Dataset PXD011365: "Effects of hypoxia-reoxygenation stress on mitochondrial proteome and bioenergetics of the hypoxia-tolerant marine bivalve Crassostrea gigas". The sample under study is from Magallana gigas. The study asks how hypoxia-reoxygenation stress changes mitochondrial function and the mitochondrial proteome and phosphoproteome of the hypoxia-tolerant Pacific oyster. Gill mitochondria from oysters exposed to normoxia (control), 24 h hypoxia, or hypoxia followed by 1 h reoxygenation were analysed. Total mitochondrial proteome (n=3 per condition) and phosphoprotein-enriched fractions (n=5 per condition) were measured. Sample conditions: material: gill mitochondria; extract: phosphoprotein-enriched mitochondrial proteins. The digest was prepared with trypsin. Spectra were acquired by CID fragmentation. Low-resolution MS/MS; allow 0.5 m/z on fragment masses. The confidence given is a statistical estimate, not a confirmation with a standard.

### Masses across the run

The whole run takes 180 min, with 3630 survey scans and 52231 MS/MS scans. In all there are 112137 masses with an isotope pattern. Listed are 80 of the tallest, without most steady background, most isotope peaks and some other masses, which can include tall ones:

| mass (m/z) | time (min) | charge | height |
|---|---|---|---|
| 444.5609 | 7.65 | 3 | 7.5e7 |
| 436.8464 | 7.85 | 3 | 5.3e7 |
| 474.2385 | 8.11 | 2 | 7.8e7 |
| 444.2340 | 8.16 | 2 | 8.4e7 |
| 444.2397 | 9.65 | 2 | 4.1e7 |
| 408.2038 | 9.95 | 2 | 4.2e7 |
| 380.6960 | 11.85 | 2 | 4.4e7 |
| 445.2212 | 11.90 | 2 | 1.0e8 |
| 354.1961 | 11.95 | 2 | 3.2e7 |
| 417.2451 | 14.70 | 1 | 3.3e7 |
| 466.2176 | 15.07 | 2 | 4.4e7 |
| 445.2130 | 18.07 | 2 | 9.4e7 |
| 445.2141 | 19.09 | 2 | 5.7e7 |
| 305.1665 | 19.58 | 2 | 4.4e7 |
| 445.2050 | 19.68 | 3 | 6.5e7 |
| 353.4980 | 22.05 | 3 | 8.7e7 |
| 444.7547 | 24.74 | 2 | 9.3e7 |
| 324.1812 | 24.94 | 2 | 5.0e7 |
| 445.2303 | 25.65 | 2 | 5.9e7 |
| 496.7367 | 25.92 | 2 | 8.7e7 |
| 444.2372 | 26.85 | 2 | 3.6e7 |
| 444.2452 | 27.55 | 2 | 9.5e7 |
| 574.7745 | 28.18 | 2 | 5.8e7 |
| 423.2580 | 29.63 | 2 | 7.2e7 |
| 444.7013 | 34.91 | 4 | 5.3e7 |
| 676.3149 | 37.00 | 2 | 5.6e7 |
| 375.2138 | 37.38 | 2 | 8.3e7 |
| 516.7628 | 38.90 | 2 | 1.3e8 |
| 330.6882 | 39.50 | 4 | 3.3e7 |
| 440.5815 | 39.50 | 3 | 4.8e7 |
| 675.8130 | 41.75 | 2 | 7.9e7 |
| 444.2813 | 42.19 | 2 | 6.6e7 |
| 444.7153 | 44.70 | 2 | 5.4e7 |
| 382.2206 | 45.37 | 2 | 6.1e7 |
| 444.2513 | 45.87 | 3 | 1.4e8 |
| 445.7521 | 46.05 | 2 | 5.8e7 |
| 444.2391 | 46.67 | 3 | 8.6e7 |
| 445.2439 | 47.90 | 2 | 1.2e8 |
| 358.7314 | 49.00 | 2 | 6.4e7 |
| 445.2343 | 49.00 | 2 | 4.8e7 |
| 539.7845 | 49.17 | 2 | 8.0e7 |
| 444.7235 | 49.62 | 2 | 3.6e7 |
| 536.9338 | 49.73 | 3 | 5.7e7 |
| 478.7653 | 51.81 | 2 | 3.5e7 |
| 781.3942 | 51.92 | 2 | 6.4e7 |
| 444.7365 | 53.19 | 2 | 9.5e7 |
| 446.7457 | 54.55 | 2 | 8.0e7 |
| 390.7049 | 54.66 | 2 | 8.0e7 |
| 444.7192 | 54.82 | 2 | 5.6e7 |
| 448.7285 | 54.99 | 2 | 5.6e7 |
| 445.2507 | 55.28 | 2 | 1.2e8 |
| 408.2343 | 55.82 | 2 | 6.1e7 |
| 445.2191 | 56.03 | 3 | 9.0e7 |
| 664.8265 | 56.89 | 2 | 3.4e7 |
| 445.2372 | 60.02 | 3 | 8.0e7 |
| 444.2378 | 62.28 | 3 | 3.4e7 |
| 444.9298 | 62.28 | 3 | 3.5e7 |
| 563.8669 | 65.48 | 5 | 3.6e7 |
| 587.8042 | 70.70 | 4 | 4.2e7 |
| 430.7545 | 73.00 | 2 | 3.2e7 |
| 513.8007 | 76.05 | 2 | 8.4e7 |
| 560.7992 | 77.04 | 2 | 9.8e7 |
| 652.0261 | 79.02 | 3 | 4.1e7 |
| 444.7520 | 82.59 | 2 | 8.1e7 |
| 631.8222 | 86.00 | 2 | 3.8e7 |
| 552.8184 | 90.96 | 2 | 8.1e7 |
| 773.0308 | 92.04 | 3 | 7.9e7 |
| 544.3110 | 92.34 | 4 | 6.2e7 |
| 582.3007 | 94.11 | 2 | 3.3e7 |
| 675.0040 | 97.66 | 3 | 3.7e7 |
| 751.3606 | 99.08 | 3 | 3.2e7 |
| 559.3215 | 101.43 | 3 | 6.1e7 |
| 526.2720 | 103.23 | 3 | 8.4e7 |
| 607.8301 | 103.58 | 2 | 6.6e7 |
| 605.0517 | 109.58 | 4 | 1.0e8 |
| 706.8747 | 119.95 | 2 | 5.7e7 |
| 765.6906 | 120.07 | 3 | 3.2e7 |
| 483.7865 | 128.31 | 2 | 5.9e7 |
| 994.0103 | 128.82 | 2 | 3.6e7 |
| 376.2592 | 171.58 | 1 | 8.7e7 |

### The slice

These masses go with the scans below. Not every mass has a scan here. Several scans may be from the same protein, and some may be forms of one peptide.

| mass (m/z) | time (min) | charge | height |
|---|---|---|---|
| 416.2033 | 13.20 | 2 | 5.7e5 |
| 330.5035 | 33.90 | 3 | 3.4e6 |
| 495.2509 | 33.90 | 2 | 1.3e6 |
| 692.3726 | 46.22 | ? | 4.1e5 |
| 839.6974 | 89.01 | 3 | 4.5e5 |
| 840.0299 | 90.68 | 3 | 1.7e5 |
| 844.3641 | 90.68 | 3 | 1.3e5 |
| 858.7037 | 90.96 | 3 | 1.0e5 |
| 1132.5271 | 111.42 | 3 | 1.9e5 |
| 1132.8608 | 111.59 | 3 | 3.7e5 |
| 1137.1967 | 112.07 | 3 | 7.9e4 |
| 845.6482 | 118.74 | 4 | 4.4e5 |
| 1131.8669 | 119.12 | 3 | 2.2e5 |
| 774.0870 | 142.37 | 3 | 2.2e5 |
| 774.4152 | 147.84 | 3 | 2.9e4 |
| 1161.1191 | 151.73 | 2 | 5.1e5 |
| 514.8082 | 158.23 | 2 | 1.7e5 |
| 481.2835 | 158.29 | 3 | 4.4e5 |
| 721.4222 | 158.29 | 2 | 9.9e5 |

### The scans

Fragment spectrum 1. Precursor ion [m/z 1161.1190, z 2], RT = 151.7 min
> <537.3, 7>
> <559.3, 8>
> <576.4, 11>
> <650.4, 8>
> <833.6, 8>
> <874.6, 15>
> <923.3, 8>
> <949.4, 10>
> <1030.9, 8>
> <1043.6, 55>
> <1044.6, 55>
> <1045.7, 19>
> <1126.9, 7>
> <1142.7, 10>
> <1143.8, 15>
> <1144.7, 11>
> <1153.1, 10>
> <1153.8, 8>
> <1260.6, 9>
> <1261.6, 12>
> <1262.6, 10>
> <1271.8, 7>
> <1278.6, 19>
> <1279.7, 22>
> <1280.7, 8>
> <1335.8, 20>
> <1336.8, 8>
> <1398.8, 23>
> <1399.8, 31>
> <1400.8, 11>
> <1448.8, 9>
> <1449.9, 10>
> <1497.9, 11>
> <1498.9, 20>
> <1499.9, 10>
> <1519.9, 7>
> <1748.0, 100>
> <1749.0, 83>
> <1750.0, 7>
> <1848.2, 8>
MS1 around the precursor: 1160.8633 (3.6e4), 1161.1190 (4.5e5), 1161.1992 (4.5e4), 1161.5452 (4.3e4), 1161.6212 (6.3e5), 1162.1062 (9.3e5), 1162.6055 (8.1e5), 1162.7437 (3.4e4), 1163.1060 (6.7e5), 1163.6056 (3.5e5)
Fragment ions:
ion	m/z
y9	833.6
b9	923.3
y21^2	949.4
y22^2	1030.9
y11	1043.6
y12	1142.7
b13-H2O	1260.6
b13-NH3	1261.6
b13-NH3 13C	1262.6
b13	1278.6
y15	1398.8
y16	1497.9
Best match: NFYGGN(+0.98)GIVGAQVPLGAGIAFGLK (moderate, 80%) / NFYGGNGIVGAQ(+0.98)VPLGAGIAFGLK (very low, 5%) / something else (very low, 15%)
These differ only in where the modification sits.

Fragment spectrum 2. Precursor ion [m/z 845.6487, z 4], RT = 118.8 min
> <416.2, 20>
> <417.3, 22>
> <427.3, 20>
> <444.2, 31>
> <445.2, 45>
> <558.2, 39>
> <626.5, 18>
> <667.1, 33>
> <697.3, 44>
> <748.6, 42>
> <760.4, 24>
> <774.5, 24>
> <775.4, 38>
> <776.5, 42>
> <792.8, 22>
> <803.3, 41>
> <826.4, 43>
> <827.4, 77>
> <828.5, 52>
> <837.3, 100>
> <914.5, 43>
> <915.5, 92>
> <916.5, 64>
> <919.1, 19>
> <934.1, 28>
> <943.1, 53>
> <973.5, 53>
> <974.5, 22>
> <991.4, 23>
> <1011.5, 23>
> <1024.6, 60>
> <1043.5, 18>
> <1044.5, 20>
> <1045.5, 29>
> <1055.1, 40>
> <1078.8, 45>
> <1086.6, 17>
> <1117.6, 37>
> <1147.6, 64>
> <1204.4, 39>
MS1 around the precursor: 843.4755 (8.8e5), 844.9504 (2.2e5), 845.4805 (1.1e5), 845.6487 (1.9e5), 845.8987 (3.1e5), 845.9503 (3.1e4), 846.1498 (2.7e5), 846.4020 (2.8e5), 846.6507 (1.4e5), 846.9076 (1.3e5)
Fragment ions:
ion	m/z
y4-H2O	445.2
y5	626.5
b11^2	667.1
y6	697.3
b12^2	748.6
y14^2	792.8
y7	826.4
y17^2	914.5
b17^2 or y18-H2O^2	934.1
y18^2	943.1
y8	973.5
y8 13C	974.5
b18^2 or a8	991.4
y19^2	1024.6
b19^2	1055.1
y9	1086.6
b21^2	1147.6
b22^2	1204.4
Best match: YENKPNIC(+57.02)VTLYGDGAANQGQLFEAYNMAK (high, 90%)

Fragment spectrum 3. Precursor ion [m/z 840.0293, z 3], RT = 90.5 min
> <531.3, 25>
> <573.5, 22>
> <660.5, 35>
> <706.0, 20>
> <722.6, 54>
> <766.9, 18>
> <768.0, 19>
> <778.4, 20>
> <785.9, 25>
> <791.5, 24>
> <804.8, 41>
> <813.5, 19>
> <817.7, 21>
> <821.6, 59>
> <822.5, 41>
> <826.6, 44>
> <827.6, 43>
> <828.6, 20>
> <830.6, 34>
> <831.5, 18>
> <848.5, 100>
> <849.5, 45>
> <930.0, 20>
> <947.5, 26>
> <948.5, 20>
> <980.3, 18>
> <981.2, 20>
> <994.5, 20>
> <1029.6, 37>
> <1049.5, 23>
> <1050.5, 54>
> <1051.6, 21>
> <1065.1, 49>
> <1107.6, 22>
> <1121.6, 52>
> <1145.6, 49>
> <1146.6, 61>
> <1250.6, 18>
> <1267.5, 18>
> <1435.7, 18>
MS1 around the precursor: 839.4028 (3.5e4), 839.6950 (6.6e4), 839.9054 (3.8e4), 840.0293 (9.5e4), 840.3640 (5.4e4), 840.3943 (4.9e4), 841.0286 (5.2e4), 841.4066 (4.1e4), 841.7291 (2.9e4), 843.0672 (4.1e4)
Fragment ions:
ion	m/z
y5	531.3
y6	660.5
b12^2	706.0
b6	778.4
b13^2	785.9
y7	791.5
y15^2 or b14-H2O^2	826.6
y8	848.5
y8 13C	849.5
y9	947.5
y9 13C	948.5
b18^2	1029.6
b9	1050.5
b9 13C	1051.6
b19^2	1065.1
y10	1107.6
b20^2	1121.6
b11	1250.6
y11	1267.5
Best match: GFC(+57.02)HLYSGQEAC(+57.02)C(+57.02)VGMEAAITR picked at isotope +1 (high, 90%)

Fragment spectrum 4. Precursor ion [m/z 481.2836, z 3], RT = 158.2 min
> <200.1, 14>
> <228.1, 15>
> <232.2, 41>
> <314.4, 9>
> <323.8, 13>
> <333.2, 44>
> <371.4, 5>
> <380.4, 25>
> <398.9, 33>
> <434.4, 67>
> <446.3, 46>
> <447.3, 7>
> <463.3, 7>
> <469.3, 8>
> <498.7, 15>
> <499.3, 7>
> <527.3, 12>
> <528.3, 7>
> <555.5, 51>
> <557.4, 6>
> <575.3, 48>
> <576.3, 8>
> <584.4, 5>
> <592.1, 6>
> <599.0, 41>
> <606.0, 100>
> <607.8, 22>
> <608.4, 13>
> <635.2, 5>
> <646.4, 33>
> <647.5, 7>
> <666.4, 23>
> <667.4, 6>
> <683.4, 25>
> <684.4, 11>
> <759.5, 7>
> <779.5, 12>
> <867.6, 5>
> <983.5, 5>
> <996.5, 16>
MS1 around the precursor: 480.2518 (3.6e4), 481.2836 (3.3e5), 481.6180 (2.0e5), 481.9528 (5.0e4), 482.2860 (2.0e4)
Fragment ions:
ion	m/z
a2	200.1
b2	228.1
y2	232.2
y6^2	323.8
y3	333.2
y7-H2O^2	371.4
y7^2	380.4
b8^2	398.9
b9^2	434.4
y4	446.3
y4 13C	447.3
b10^2	498.7
b5	527.3
b11^2	555.5
y5-H2O	557.4
y5	575.3
y5 13C	576.3
b6	584.4
y12-H2O^2	599.0
b12^2	606.0
y12^2	607.8
y6	646.4
y6 13C	647.5
b7	683.4
b7 13C	684.4
y7	759.5
b9	867.6
b10	996.5
Best match: (+57.02)-GISVLGVLAELTGR (low, 55%) / something else (low, 45%)

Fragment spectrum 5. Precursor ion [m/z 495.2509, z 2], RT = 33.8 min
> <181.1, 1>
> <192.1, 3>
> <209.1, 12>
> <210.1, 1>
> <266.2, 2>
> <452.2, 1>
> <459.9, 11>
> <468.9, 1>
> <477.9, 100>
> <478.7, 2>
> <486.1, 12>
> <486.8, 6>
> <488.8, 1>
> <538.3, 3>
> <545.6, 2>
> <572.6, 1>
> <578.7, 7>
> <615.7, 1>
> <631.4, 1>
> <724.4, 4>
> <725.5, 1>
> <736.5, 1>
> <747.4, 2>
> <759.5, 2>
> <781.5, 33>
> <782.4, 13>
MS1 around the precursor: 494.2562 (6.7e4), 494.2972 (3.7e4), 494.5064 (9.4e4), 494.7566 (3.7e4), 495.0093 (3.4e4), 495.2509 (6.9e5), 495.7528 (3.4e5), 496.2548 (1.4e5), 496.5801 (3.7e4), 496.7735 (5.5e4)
Fragment ions:
ion	m/z
a2	181.1
b2-NH3	192.1
b2	209.1
b3	266.2
b4	452.2
y7^2	459.9
precursor-H2O^2	486.1
y4	538.3
y5	724.4
y5 13C	725.5
y6	781.5
y6 13C	782.4
Best match: AHGWTYVR (very high, 99%)

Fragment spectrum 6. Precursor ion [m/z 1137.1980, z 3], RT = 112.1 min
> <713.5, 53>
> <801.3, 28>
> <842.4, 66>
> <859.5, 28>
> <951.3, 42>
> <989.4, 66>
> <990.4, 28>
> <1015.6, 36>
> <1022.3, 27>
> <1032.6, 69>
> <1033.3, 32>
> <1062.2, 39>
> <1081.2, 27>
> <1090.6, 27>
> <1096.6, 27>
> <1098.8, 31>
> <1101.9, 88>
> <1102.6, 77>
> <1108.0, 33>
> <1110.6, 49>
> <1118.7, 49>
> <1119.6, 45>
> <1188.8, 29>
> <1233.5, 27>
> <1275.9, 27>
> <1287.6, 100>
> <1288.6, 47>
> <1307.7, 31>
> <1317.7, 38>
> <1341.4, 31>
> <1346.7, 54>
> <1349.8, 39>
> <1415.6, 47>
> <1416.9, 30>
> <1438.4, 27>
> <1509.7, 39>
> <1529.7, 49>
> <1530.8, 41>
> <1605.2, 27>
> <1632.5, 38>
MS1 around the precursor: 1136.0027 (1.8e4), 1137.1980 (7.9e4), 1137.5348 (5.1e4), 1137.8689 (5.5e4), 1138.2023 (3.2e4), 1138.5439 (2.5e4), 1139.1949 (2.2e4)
Fragment ions:
ion	m/z
y6	713.5
y14^2	801.3
y7	842.4
b7	859.5
y18^2	951.3
y8	989.4
y8 13C	990.4
y19^2	1032.6
b19^2	1062.2
b20^2	1090.6
y9	1102.6
y22^2	1188.8
b10	1233.5
b23-H2O^2 or y23^2	1275.9
y11	1287.6
y11 13C	1288.6
b11	1346.7
y12	1415.6
y26^2	1438.4
b12	1509.7
y13	1529.7
y13 13C	1530.8
b29^2	1632.5
Best match: YENKPNIC(+71.04)VTLYGDGAANQGQLFEAYNM(+15.99)AK (high, 85%) / something else (very low, 15%)

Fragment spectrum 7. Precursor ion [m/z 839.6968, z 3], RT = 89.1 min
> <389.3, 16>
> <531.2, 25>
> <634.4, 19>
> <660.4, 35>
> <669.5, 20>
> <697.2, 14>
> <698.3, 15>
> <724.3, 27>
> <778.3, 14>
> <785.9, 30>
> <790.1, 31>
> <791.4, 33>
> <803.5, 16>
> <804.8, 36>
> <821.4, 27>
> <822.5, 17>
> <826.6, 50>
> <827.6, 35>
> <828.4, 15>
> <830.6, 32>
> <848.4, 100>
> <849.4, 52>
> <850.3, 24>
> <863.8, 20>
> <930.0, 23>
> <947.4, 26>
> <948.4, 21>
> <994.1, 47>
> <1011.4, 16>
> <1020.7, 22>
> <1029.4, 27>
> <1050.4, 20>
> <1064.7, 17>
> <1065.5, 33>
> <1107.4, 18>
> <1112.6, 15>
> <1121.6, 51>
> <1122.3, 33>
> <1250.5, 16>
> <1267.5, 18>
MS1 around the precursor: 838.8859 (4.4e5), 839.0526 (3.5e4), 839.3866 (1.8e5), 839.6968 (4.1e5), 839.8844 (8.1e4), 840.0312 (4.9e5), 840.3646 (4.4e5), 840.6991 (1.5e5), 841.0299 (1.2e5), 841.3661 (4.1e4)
Fragment ions:
ion	m/z
y3	389.3
y5	531.2
y11^2	634.4
y6	660.4
b6	778.3
b13^2	785.9
y7	791.4
y15^2 or b14-H2O^2	826.6
y8	848.4
y8 13C	849.4
b15^2	863.8
y9	947.4
b17^2	994.1
b18^2	1029.4
b9	1050.4
b19^2	1064.7
y10	1107.4
b20-H2O^2	1112.6
b20^2	1121.6
b11	1250.5
y11	1267.5
Best match: GFC(+57.02)HLYSGQEAC(+57.02)C(+57.02)VGMEAAITR (very high, 99%)

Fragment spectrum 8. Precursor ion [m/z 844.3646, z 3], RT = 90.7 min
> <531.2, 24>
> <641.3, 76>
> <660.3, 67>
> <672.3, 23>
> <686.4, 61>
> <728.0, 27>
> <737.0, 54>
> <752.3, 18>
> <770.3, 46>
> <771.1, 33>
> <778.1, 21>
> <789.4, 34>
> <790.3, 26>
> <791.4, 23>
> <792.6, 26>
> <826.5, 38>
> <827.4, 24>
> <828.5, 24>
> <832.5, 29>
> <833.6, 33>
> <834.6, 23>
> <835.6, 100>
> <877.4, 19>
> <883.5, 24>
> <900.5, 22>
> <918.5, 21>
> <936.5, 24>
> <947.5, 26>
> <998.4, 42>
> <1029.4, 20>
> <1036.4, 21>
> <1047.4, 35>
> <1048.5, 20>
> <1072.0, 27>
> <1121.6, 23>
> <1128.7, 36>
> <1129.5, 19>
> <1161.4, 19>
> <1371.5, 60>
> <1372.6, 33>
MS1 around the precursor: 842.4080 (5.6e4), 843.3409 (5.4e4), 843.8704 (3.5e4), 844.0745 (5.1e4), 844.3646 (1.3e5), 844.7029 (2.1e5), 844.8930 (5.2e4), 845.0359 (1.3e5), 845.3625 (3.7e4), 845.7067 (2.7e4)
Fragment ions:
ion	m/z
y5	531.2
y11^2	641.3
y6	660.3
b6	778.1
b13^2	792.6
b14-H2O^2 or y15^2	833.6
y16^2	877.4
b16^2	936.5
y9	947.5
b18^2	1036.4
b19^2	1072.0
y10	1121.6
b20^2	1128.7
b10-H2O	1161.4
Best match: GFC(+57.02)HLYSGQEAC(+57.02)C(+71.04)VGMEAAITR (low, 40%) / something else (low, 60%)

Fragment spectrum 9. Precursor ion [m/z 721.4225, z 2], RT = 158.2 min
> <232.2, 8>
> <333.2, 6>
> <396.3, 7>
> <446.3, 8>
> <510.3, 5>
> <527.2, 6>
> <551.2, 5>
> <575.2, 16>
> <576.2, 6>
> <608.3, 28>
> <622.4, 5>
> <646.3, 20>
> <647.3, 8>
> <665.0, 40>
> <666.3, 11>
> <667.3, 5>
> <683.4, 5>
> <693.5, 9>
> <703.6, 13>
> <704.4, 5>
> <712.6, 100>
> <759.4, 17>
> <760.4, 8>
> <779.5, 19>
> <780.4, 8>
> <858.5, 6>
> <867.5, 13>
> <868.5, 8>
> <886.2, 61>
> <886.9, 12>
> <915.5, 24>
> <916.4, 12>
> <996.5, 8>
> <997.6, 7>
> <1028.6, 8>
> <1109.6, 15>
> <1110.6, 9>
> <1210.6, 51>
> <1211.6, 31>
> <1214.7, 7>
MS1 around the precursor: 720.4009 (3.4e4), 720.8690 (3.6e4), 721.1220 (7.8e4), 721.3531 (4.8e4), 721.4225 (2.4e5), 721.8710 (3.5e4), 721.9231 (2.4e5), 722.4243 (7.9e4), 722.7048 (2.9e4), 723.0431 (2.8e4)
Fragment ions:
ion	m/z
y2	232.2
y3	333.2
b4-H2O	396.3
y4	446.3
b5-NH3	510.3
b5	527.2
y5	575.2
y5 13C	576.2
y12^2	608.3
y6	646.3
y6 13C	647.3
b7-NH3	666.3
b7-NH3 13C	667.3
b7	683.4
precursor-H2O^2	712.6
y7	759.4
y7 13C	760.4
b8-NH3	779.5
b8-NH3 13C	780.4
y8	858.5
b9	867.5
b9 13C	868.5
y9	915.5
y9 13C	916.4
b10	996.5
y10	1028.6
b11	1109.6
b12	1210.6
b12 13C	1211.6
y12	1214.7
Best match: (+57.02)-GISVLGVLAELTGR (moderate, 70%) / something else (very low, 30%)

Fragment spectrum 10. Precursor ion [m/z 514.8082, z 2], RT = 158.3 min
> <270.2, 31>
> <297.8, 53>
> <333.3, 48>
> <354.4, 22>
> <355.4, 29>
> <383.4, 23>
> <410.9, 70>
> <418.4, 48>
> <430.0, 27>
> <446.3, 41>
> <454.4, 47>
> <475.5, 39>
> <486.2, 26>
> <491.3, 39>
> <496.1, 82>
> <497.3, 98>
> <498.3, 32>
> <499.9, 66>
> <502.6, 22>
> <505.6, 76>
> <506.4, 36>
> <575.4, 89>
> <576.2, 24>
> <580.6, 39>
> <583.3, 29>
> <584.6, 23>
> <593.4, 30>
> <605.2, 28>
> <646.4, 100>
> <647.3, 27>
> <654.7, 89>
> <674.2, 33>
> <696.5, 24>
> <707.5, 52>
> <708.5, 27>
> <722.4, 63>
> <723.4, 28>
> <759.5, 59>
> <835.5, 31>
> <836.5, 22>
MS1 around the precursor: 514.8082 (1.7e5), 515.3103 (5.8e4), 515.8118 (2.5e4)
Fragment ions:
ion	m/z
b3	270.2
y3	333.3
b4	383.4
y8^2	430.0
y4	446.3
b5	454.4
precursor-H2O^2	505.6
y5	575.4
y5 13C	576.2
b6	583.3
y6	646.4
y6 13C	647.3
b7	696.5
y7	759.5
Best match: LGVLAELTGR (very high, 99%)

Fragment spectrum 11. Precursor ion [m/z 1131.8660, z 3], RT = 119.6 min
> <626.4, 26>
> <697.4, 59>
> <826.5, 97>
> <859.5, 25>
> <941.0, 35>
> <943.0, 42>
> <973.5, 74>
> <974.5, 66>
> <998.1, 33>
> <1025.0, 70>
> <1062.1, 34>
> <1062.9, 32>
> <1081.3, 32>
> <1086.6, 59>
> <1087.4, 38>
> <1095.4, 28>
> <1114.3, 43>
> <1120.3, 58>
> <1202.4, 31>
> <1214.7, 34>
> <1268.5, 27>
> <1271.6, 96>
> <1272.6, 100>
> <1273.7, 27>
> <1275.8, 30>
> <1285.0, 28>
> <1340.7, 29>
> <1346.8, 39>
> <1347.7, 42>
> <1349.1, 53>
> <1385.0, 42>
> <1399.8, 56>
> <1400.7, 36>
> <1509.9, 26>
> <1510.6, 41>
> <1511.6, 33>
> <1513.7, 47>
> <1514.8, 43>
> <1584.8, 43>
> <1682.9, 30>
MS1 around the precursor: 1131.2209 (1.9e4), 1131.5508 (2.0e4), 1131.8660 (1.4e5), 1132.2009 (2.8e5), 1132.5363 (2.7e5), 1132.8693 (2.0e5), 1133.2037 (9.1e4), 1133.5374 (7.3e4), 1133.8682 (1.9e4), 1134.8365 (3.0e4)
Fragment ions:
ion	m/z
y5	626.4
y6	697.4
y7	826.5
b7	859.5
b17^2	941.0
y18^2	943.0
y8	973.5
b18^2	998.1
b19^2	1062.1
y20^2	1081.3
y9	1086.6
y9 13C	1087.4
y10	1214.7
y23^2	1268.5
y11	1271.6
b23-H2O^2	1275.8
b23^2	1285.0
b11	1346.8
b24^2	1349.1
b25^2	1385.0
y12	1399.8
y12 13C	1400.7
b12	1509.9
y13	1513.7
y13 13C	1514.8
y14	1584.8
Best match: YENKPNIC(+71.04)VTLYGDGAANQGQLFEAYNMAK (very low, 35%) / something else (moderate, 65%)

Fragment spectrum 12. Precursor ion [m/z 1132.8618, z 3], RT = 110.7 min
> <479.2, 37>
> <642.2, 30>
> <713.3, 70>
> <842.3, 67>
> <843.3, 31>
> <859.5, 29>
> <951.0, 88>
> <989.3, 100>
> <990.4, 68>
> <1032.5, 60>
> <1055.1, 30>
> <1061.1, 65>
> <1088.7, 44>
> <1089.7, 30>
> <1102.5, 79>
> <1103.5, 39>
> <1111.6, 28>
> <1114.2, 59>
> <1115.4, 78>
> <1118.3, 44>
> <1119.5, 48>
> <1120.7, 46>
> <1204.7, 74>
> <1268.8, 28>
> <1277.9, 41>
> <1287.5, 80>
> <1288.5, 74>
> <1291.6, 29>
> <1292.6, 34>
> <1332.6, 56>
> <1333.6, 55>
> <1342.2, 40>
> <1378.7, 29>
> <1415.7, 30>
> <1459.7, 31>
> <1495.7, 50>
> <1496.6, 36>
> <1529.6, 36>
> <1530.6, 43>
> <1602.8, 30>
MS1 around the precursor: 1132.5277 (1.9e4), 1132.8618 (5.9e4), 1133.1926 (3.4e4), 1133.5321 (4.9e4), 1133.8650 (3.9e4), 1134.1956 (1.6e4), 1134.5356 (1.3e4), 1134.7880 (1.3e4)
Fragment ions:
ion	m/z
y4	479.2
y5	642.2
y6	713.3
y7	842.3
y7 13C	843.3
b7	859.5
y18^2	951.0
y8	989.3
y8 13C	990.4
y19^2	1032.5
b19^2	1055.1
y20^2	1088.7
y9	1102.5
y9 13C	1103.5
b23-H2O^2 or y23^2	1268.8
b23^2	1277.9
y11	1287.5
y11 13C	1288.5
b11	1332.6
b11 13C	1333.6
b24^2	1342.2
y12	1415.7
b12	1495.7
b12 13C	1496.6
y13	1529.6
y13 13C	1530.6
Best match: YENKPNIC(+57.02)VTLYGDGAANQGQLFEAYNM(+15.99)AK picked at isotope +1 (moderate, 80%) / something else (very low, 20%)

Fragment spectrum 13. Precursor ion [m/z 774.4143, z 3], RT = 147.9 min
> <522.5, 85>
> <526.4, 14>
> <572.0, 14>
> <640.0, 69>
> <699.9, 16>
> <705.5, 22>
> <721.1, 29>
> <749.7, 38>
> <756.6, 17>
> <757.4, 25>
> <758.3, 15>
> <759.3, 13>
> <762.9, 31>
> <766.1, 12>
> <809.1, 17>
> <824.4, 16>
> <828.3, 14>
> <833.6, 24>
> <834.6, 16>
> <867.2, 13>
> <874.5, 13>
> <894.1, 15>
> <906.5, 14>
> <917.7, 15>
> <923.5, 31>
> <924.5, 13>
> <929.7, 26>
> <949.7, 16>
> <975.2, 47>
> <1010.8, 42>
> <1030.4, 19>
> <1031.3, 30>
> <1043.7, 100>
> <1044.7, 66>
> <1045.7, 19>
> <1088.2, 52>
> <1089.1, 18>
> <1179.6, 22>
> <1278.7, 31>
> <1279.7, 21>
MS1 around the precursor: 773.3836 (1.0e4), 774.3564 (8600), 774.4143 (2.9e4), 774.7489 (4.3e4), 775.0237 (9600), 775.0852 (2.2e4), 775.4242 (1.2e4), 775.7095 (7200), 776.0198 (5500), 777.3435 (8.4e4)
Fragment ions:
ion	m/z
y11^2	522.5
b11^2	526.4
y12^2	572.0
b13^2	640.0
y15^2	699.9
y7	705.5
y16^2	749.7
b17^2	809.1
b8	824.4
y9	833.6
b19^2	894.1
b9-NH3	906.5
b9	923.5
b9 13C	924.5
b20^2	929.7
y11	1043.7
y11 13C	1044.7
b23^2	1088.2
b12	1179.6
b13	1278.7
b13 13C	1279.7
Best match: NFYGGN(+0.98)GIVGAQVPLGAGIAFGLK (moderate, 75%) / N(+0.98)FYGGNGIVGAQVPLGAGIAFGLK (very low, 10%) / something else (very low, 15%)
These differ only in where the modification sits.

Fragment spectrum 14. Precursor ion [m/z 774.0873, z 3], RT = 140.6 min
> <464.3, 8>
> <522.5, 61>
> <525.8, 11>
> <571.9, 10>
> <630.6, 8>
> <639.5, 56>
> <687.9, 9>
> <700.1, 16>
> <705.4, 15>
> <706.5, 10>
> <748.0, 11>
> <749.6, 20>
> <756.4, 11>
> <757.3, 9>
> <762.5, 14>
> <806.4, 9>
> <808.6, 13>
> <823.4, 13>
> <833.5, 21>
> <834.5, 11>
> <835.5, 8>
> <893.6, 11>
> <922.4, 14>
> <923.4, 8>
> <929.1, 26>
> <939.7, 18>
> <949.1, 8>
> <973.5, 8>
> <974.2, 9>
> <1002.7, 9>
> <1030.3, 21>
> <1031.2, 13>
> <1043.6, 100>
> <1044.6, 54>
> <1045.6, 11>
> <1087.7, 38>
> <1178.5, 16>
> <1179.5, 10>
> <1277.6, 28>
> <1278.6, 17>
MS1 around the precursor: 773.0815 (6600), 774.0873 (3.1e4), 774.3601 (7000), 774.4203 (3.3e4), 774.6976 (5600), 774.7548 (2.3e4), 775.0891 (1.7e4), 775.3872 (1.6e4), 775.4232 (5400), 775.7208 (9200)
Fragment ions:
ion	m/z
y4	464.3
y11^2	522.5
y12^2	571.9
b13^2	639.5
b14^2	687.9
y15^2	700.1
y7	705.4
y16^2	749.6
y17^2 or b8-NH3	806.4
b17^2	808.6
b8	823.4
y9	833.5
b19^2	893.6
b9	922.4
b9 13C	923.4
b20^2	929.1
b21^2	1002.7
y22^2	1030.3
y11	1043.6
y11 13C	1044.6
b23^2	1087.7
b12	1178.5
b12 13C	1179.5
b13	1277.6
b13 13C	1278.6
Best match: NFYGGNGIVGAQVPLGAGIAFGLK (high, 90%)

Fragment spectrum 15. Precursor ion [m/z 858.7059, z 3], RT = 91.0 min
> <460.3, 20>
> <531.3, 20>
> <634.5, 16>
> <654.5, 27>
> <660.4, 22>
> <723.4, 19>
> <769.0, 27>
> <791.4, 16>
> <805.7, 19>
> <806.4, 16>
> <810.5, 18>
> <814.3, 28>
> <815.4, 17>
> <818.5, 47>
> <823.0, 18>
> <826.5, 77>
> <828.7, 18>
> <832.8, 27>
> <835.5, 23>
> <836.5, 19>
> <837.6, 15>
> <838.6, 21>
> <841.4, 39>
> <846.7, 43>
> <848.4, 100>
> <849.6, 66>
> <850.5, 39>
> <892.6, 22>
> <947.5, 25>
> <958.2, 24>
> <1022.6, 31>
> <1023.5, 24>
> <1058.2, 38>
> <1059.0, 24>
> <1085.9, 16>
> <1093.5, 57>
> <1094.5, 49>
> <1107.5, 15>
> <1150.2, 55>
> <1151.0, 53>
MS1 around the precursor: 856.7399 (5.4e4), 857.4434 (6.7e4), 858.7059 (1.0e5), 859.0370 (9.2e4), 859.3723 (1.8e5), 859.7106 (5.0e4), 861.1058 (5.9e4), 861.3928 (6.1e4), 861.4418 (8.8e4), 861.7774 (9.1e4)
Against scan 7, the neutral mass is about 57.03 Da heavier. Shared peaks include scan 7's y5, y6, y7, y8, y9 and y11^2. Moved by the same mass, divided by the ion's charge: scan 7's b6 to 835.5, b13^2 to 814.3, b15^2 to 892.6, b17^2 to 1022.6, b18^2 to 1058.2.
Fragment ions:
ion	m/z
y4	460.3
y5	531.3
y11^2	634.5
b11^2	654.5
y6	660.4
y7	791.4
b13^2	814.3
b6	835.5
y8	848.4
b15^2	892.6
y9	947.5
b16^2	958.2
b17^2	1022.6
b18^2	1058.2
b19^2	1093.5
y10 or b9	1107.5
b20^2	1150.2
Best match: (+57.02)-GFC(+57.02)HLYSGQEAC(+57.02)C(+57.02)VGMEAAITR (low, 50%) / GFC(+57.02)H(+57.02)LYSGQEAC(+57.02)C(+57.02)VGMEAAITR (very low, 15%) / something else (very low, 35%)
These differ only in where the modification sits.

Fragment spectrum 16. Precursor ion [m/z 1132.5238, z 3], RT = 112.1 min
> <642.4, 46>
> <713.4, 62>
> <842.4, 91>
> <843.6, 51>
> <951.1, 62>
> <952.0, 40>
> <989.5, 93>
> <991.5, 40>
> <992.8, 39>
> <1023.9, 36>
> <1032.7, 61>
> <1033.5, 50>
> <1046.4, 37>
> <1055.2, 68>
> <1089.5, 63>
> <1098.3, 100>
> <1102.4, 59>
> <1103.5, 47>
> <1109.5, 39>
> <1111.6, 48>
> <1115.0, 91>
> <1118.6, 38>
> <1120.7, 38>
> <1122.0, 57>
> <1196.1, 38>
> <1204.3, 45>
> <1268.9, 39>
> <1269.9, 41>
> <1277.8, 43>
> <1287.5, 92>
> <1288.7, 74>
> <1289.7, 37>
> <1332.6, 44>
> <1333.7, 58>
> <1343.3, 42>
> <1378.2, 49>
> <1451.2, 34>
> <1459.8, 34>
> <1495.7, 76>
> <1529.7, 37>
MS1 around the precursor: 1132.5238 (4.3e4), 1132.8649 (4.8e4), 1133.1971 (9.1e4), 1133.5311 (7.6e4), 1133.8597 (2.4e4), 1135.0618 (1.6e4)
Compared with scan 6, this peptide measures about 14.02 Da lighter. Shared peaks include that scan's y6, y7, y8, y9, y11, y13, y18^2 and y19^2. Shifted by that mass, divided by the ion's charge: that scan's b11 to 1332.6, b19^2 to 1055.2.
Fragment ions:
ion	m/z
y5	642.4
y6	713.4
y7	842.4
y7 13C	843.6
y18^2	951.1
y8	989.5
y19^2	1032.7
b19^2	1055.2
y9	1102.4
y9 13C	1103.5
b9	1118.6
b22^2	1204.3
b23^2	1277.8
y11	1287.5
y11 13C	1288.7
b11	1332.6
b12 or y27^2	1495.7
y13	1529.7
Best match: YENKPNIC(+57.02)VTLYGDGAANQGQLFEAYNM(+15.99)AK (high, 90%)

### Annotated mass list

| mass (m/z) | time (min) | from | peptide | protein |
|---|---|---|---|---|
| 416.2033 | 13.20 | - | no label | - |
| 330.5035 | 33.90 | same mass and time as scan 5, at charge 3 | AHGWTYVR | Pyruvate dehydrogenase E1 component subunit alpha (A0A8W8JG17) |
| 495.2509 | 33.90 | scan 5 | AHGWTYVR | Pyruvate dehydrogenase E1 component subunit alpha (A0A8W8JG17) |
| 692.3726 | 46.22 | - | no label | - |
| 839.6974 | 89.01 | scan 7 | GFC(+57.02)HLYSGQEAC(+57.02)C(+57.02)VGMEAAITR | Pyruvate dehydrogenase E1 component subunit alpha (A0A8W8JG17) |
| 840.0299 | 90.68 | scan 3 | GFC(+57.02)HLYSGQEAC(+57.02)C(+57.02)VGMEAAITR picked at isotope +1 | Pyruvate dehydrogenase E1 component subunit alpha (A0A8W8JG17) |
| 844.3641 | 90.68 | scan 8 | GFC(+57.02)HLYSGQEAC(+57.02)C(+71.04)VGMEAAITR (only a guess) | Pyruvate dehydrogenase E1 component subunit alpha (A0A8W8JG17), if the peptide is right |
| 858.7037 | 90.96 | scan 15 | (+57.02)-GFC(+57.02)HLYSGQEAC(+57.02)C(+57.02)VGMEAAITR (uncertain) | Pyruvate dehydrogenase E1 component subunit alpha (A0A8W8JG17), if the peptide is right |
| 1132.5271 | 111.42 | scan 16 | YENKPNIC(+57.02)VTLYGDGAANQGQLFEAYNM(+15.99)AK | Pyruvate dehydrogenase E1 component subunit alpha (A0A8W8JG17) |
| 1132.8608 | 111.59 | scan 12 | YENKPNIC(+57.02)VTLYGDGAANQGQLFEAYNM(+15.99)AK picked at isotope +1 (uncertain) | Pyruvate dehydrogenase E1 component subunit alpha (A0A8W8JG17), if the peptide is right |
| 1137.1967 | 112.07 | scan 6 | YENKPNIC(+71.04)VTLYGDGAANQGQLFEAYNM(+15.99)AK | Pyruvate dehydrogenase E1 component subunit alpha (A0A8W8JG17) |
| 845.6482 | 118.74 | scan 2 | YENKPNIC(+57.02)VTLYGDGAANQGQLFEAYNMAK | Pyruvate dehydrogenase E1 component subunit alpha (A0A8W8JG17) |
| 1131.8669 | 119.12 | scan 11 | YENKPNIC(+71.04)VTLYGDGAANQGQLFEAYNMAK (only a guess) | Pyruvate dehydrogenase E1 component subunit alpha (A0A8W8JG17), if the peptide is right |
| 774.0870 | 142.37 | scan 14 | NFYGGNGIVGAQVPLGAGIAFGLK | Pyruvate dehydrogenase E1 component subunit alpha (A0A8W8JG17) |
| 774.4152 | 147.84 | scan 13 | NFYGGN(+0.98)GIVGAQVPLGAGIAFGLK (uncertain) | Pyruvate dehydrogenase E1 component subunit alpha (A0A8W8JG17), if the peptide is right |
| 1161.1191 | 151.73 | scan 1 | NFYGGN(+0.98)GIVGAQVPLGAGIAFGLK (site uncertain) | Pyruvate dehydrogenase E1 component subunit alpha (A0A8W8JG17) |
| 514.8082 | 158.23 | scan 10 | LGVLAELTGR | Pyruvate dehydrogenase E1 component subunit alpha (A0A8W8JG17) |
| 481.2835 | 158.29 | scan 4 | (+57.02)-GISVLGVLAELTGR (uncertain) | Pyruvate dehydrogenase E1 component subunit alpha (A0A8W8JG17), if the peptide is right |
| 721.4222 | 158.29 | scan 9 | (+57.02)-GISVLGVLAELTGR (uncertain) | Pyruvate dehydrogenase E1 component subunit alpha (A0A8W8JG17), if the peptide is right |

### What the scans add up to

- Scans 1, 2, 3, 5, 6, 7, 10, 14 and 16: 5 peptides of Pyruvate dehydrogenase E1 component subunit alpha (A0A8W8JG17, Magallana gigas). These scans cover residues 88-109, 119-126, 131-140 and 158-211 of its 388 residues. Scans 4, 8, 9, 11, 12, 13 and 15 may belong here too.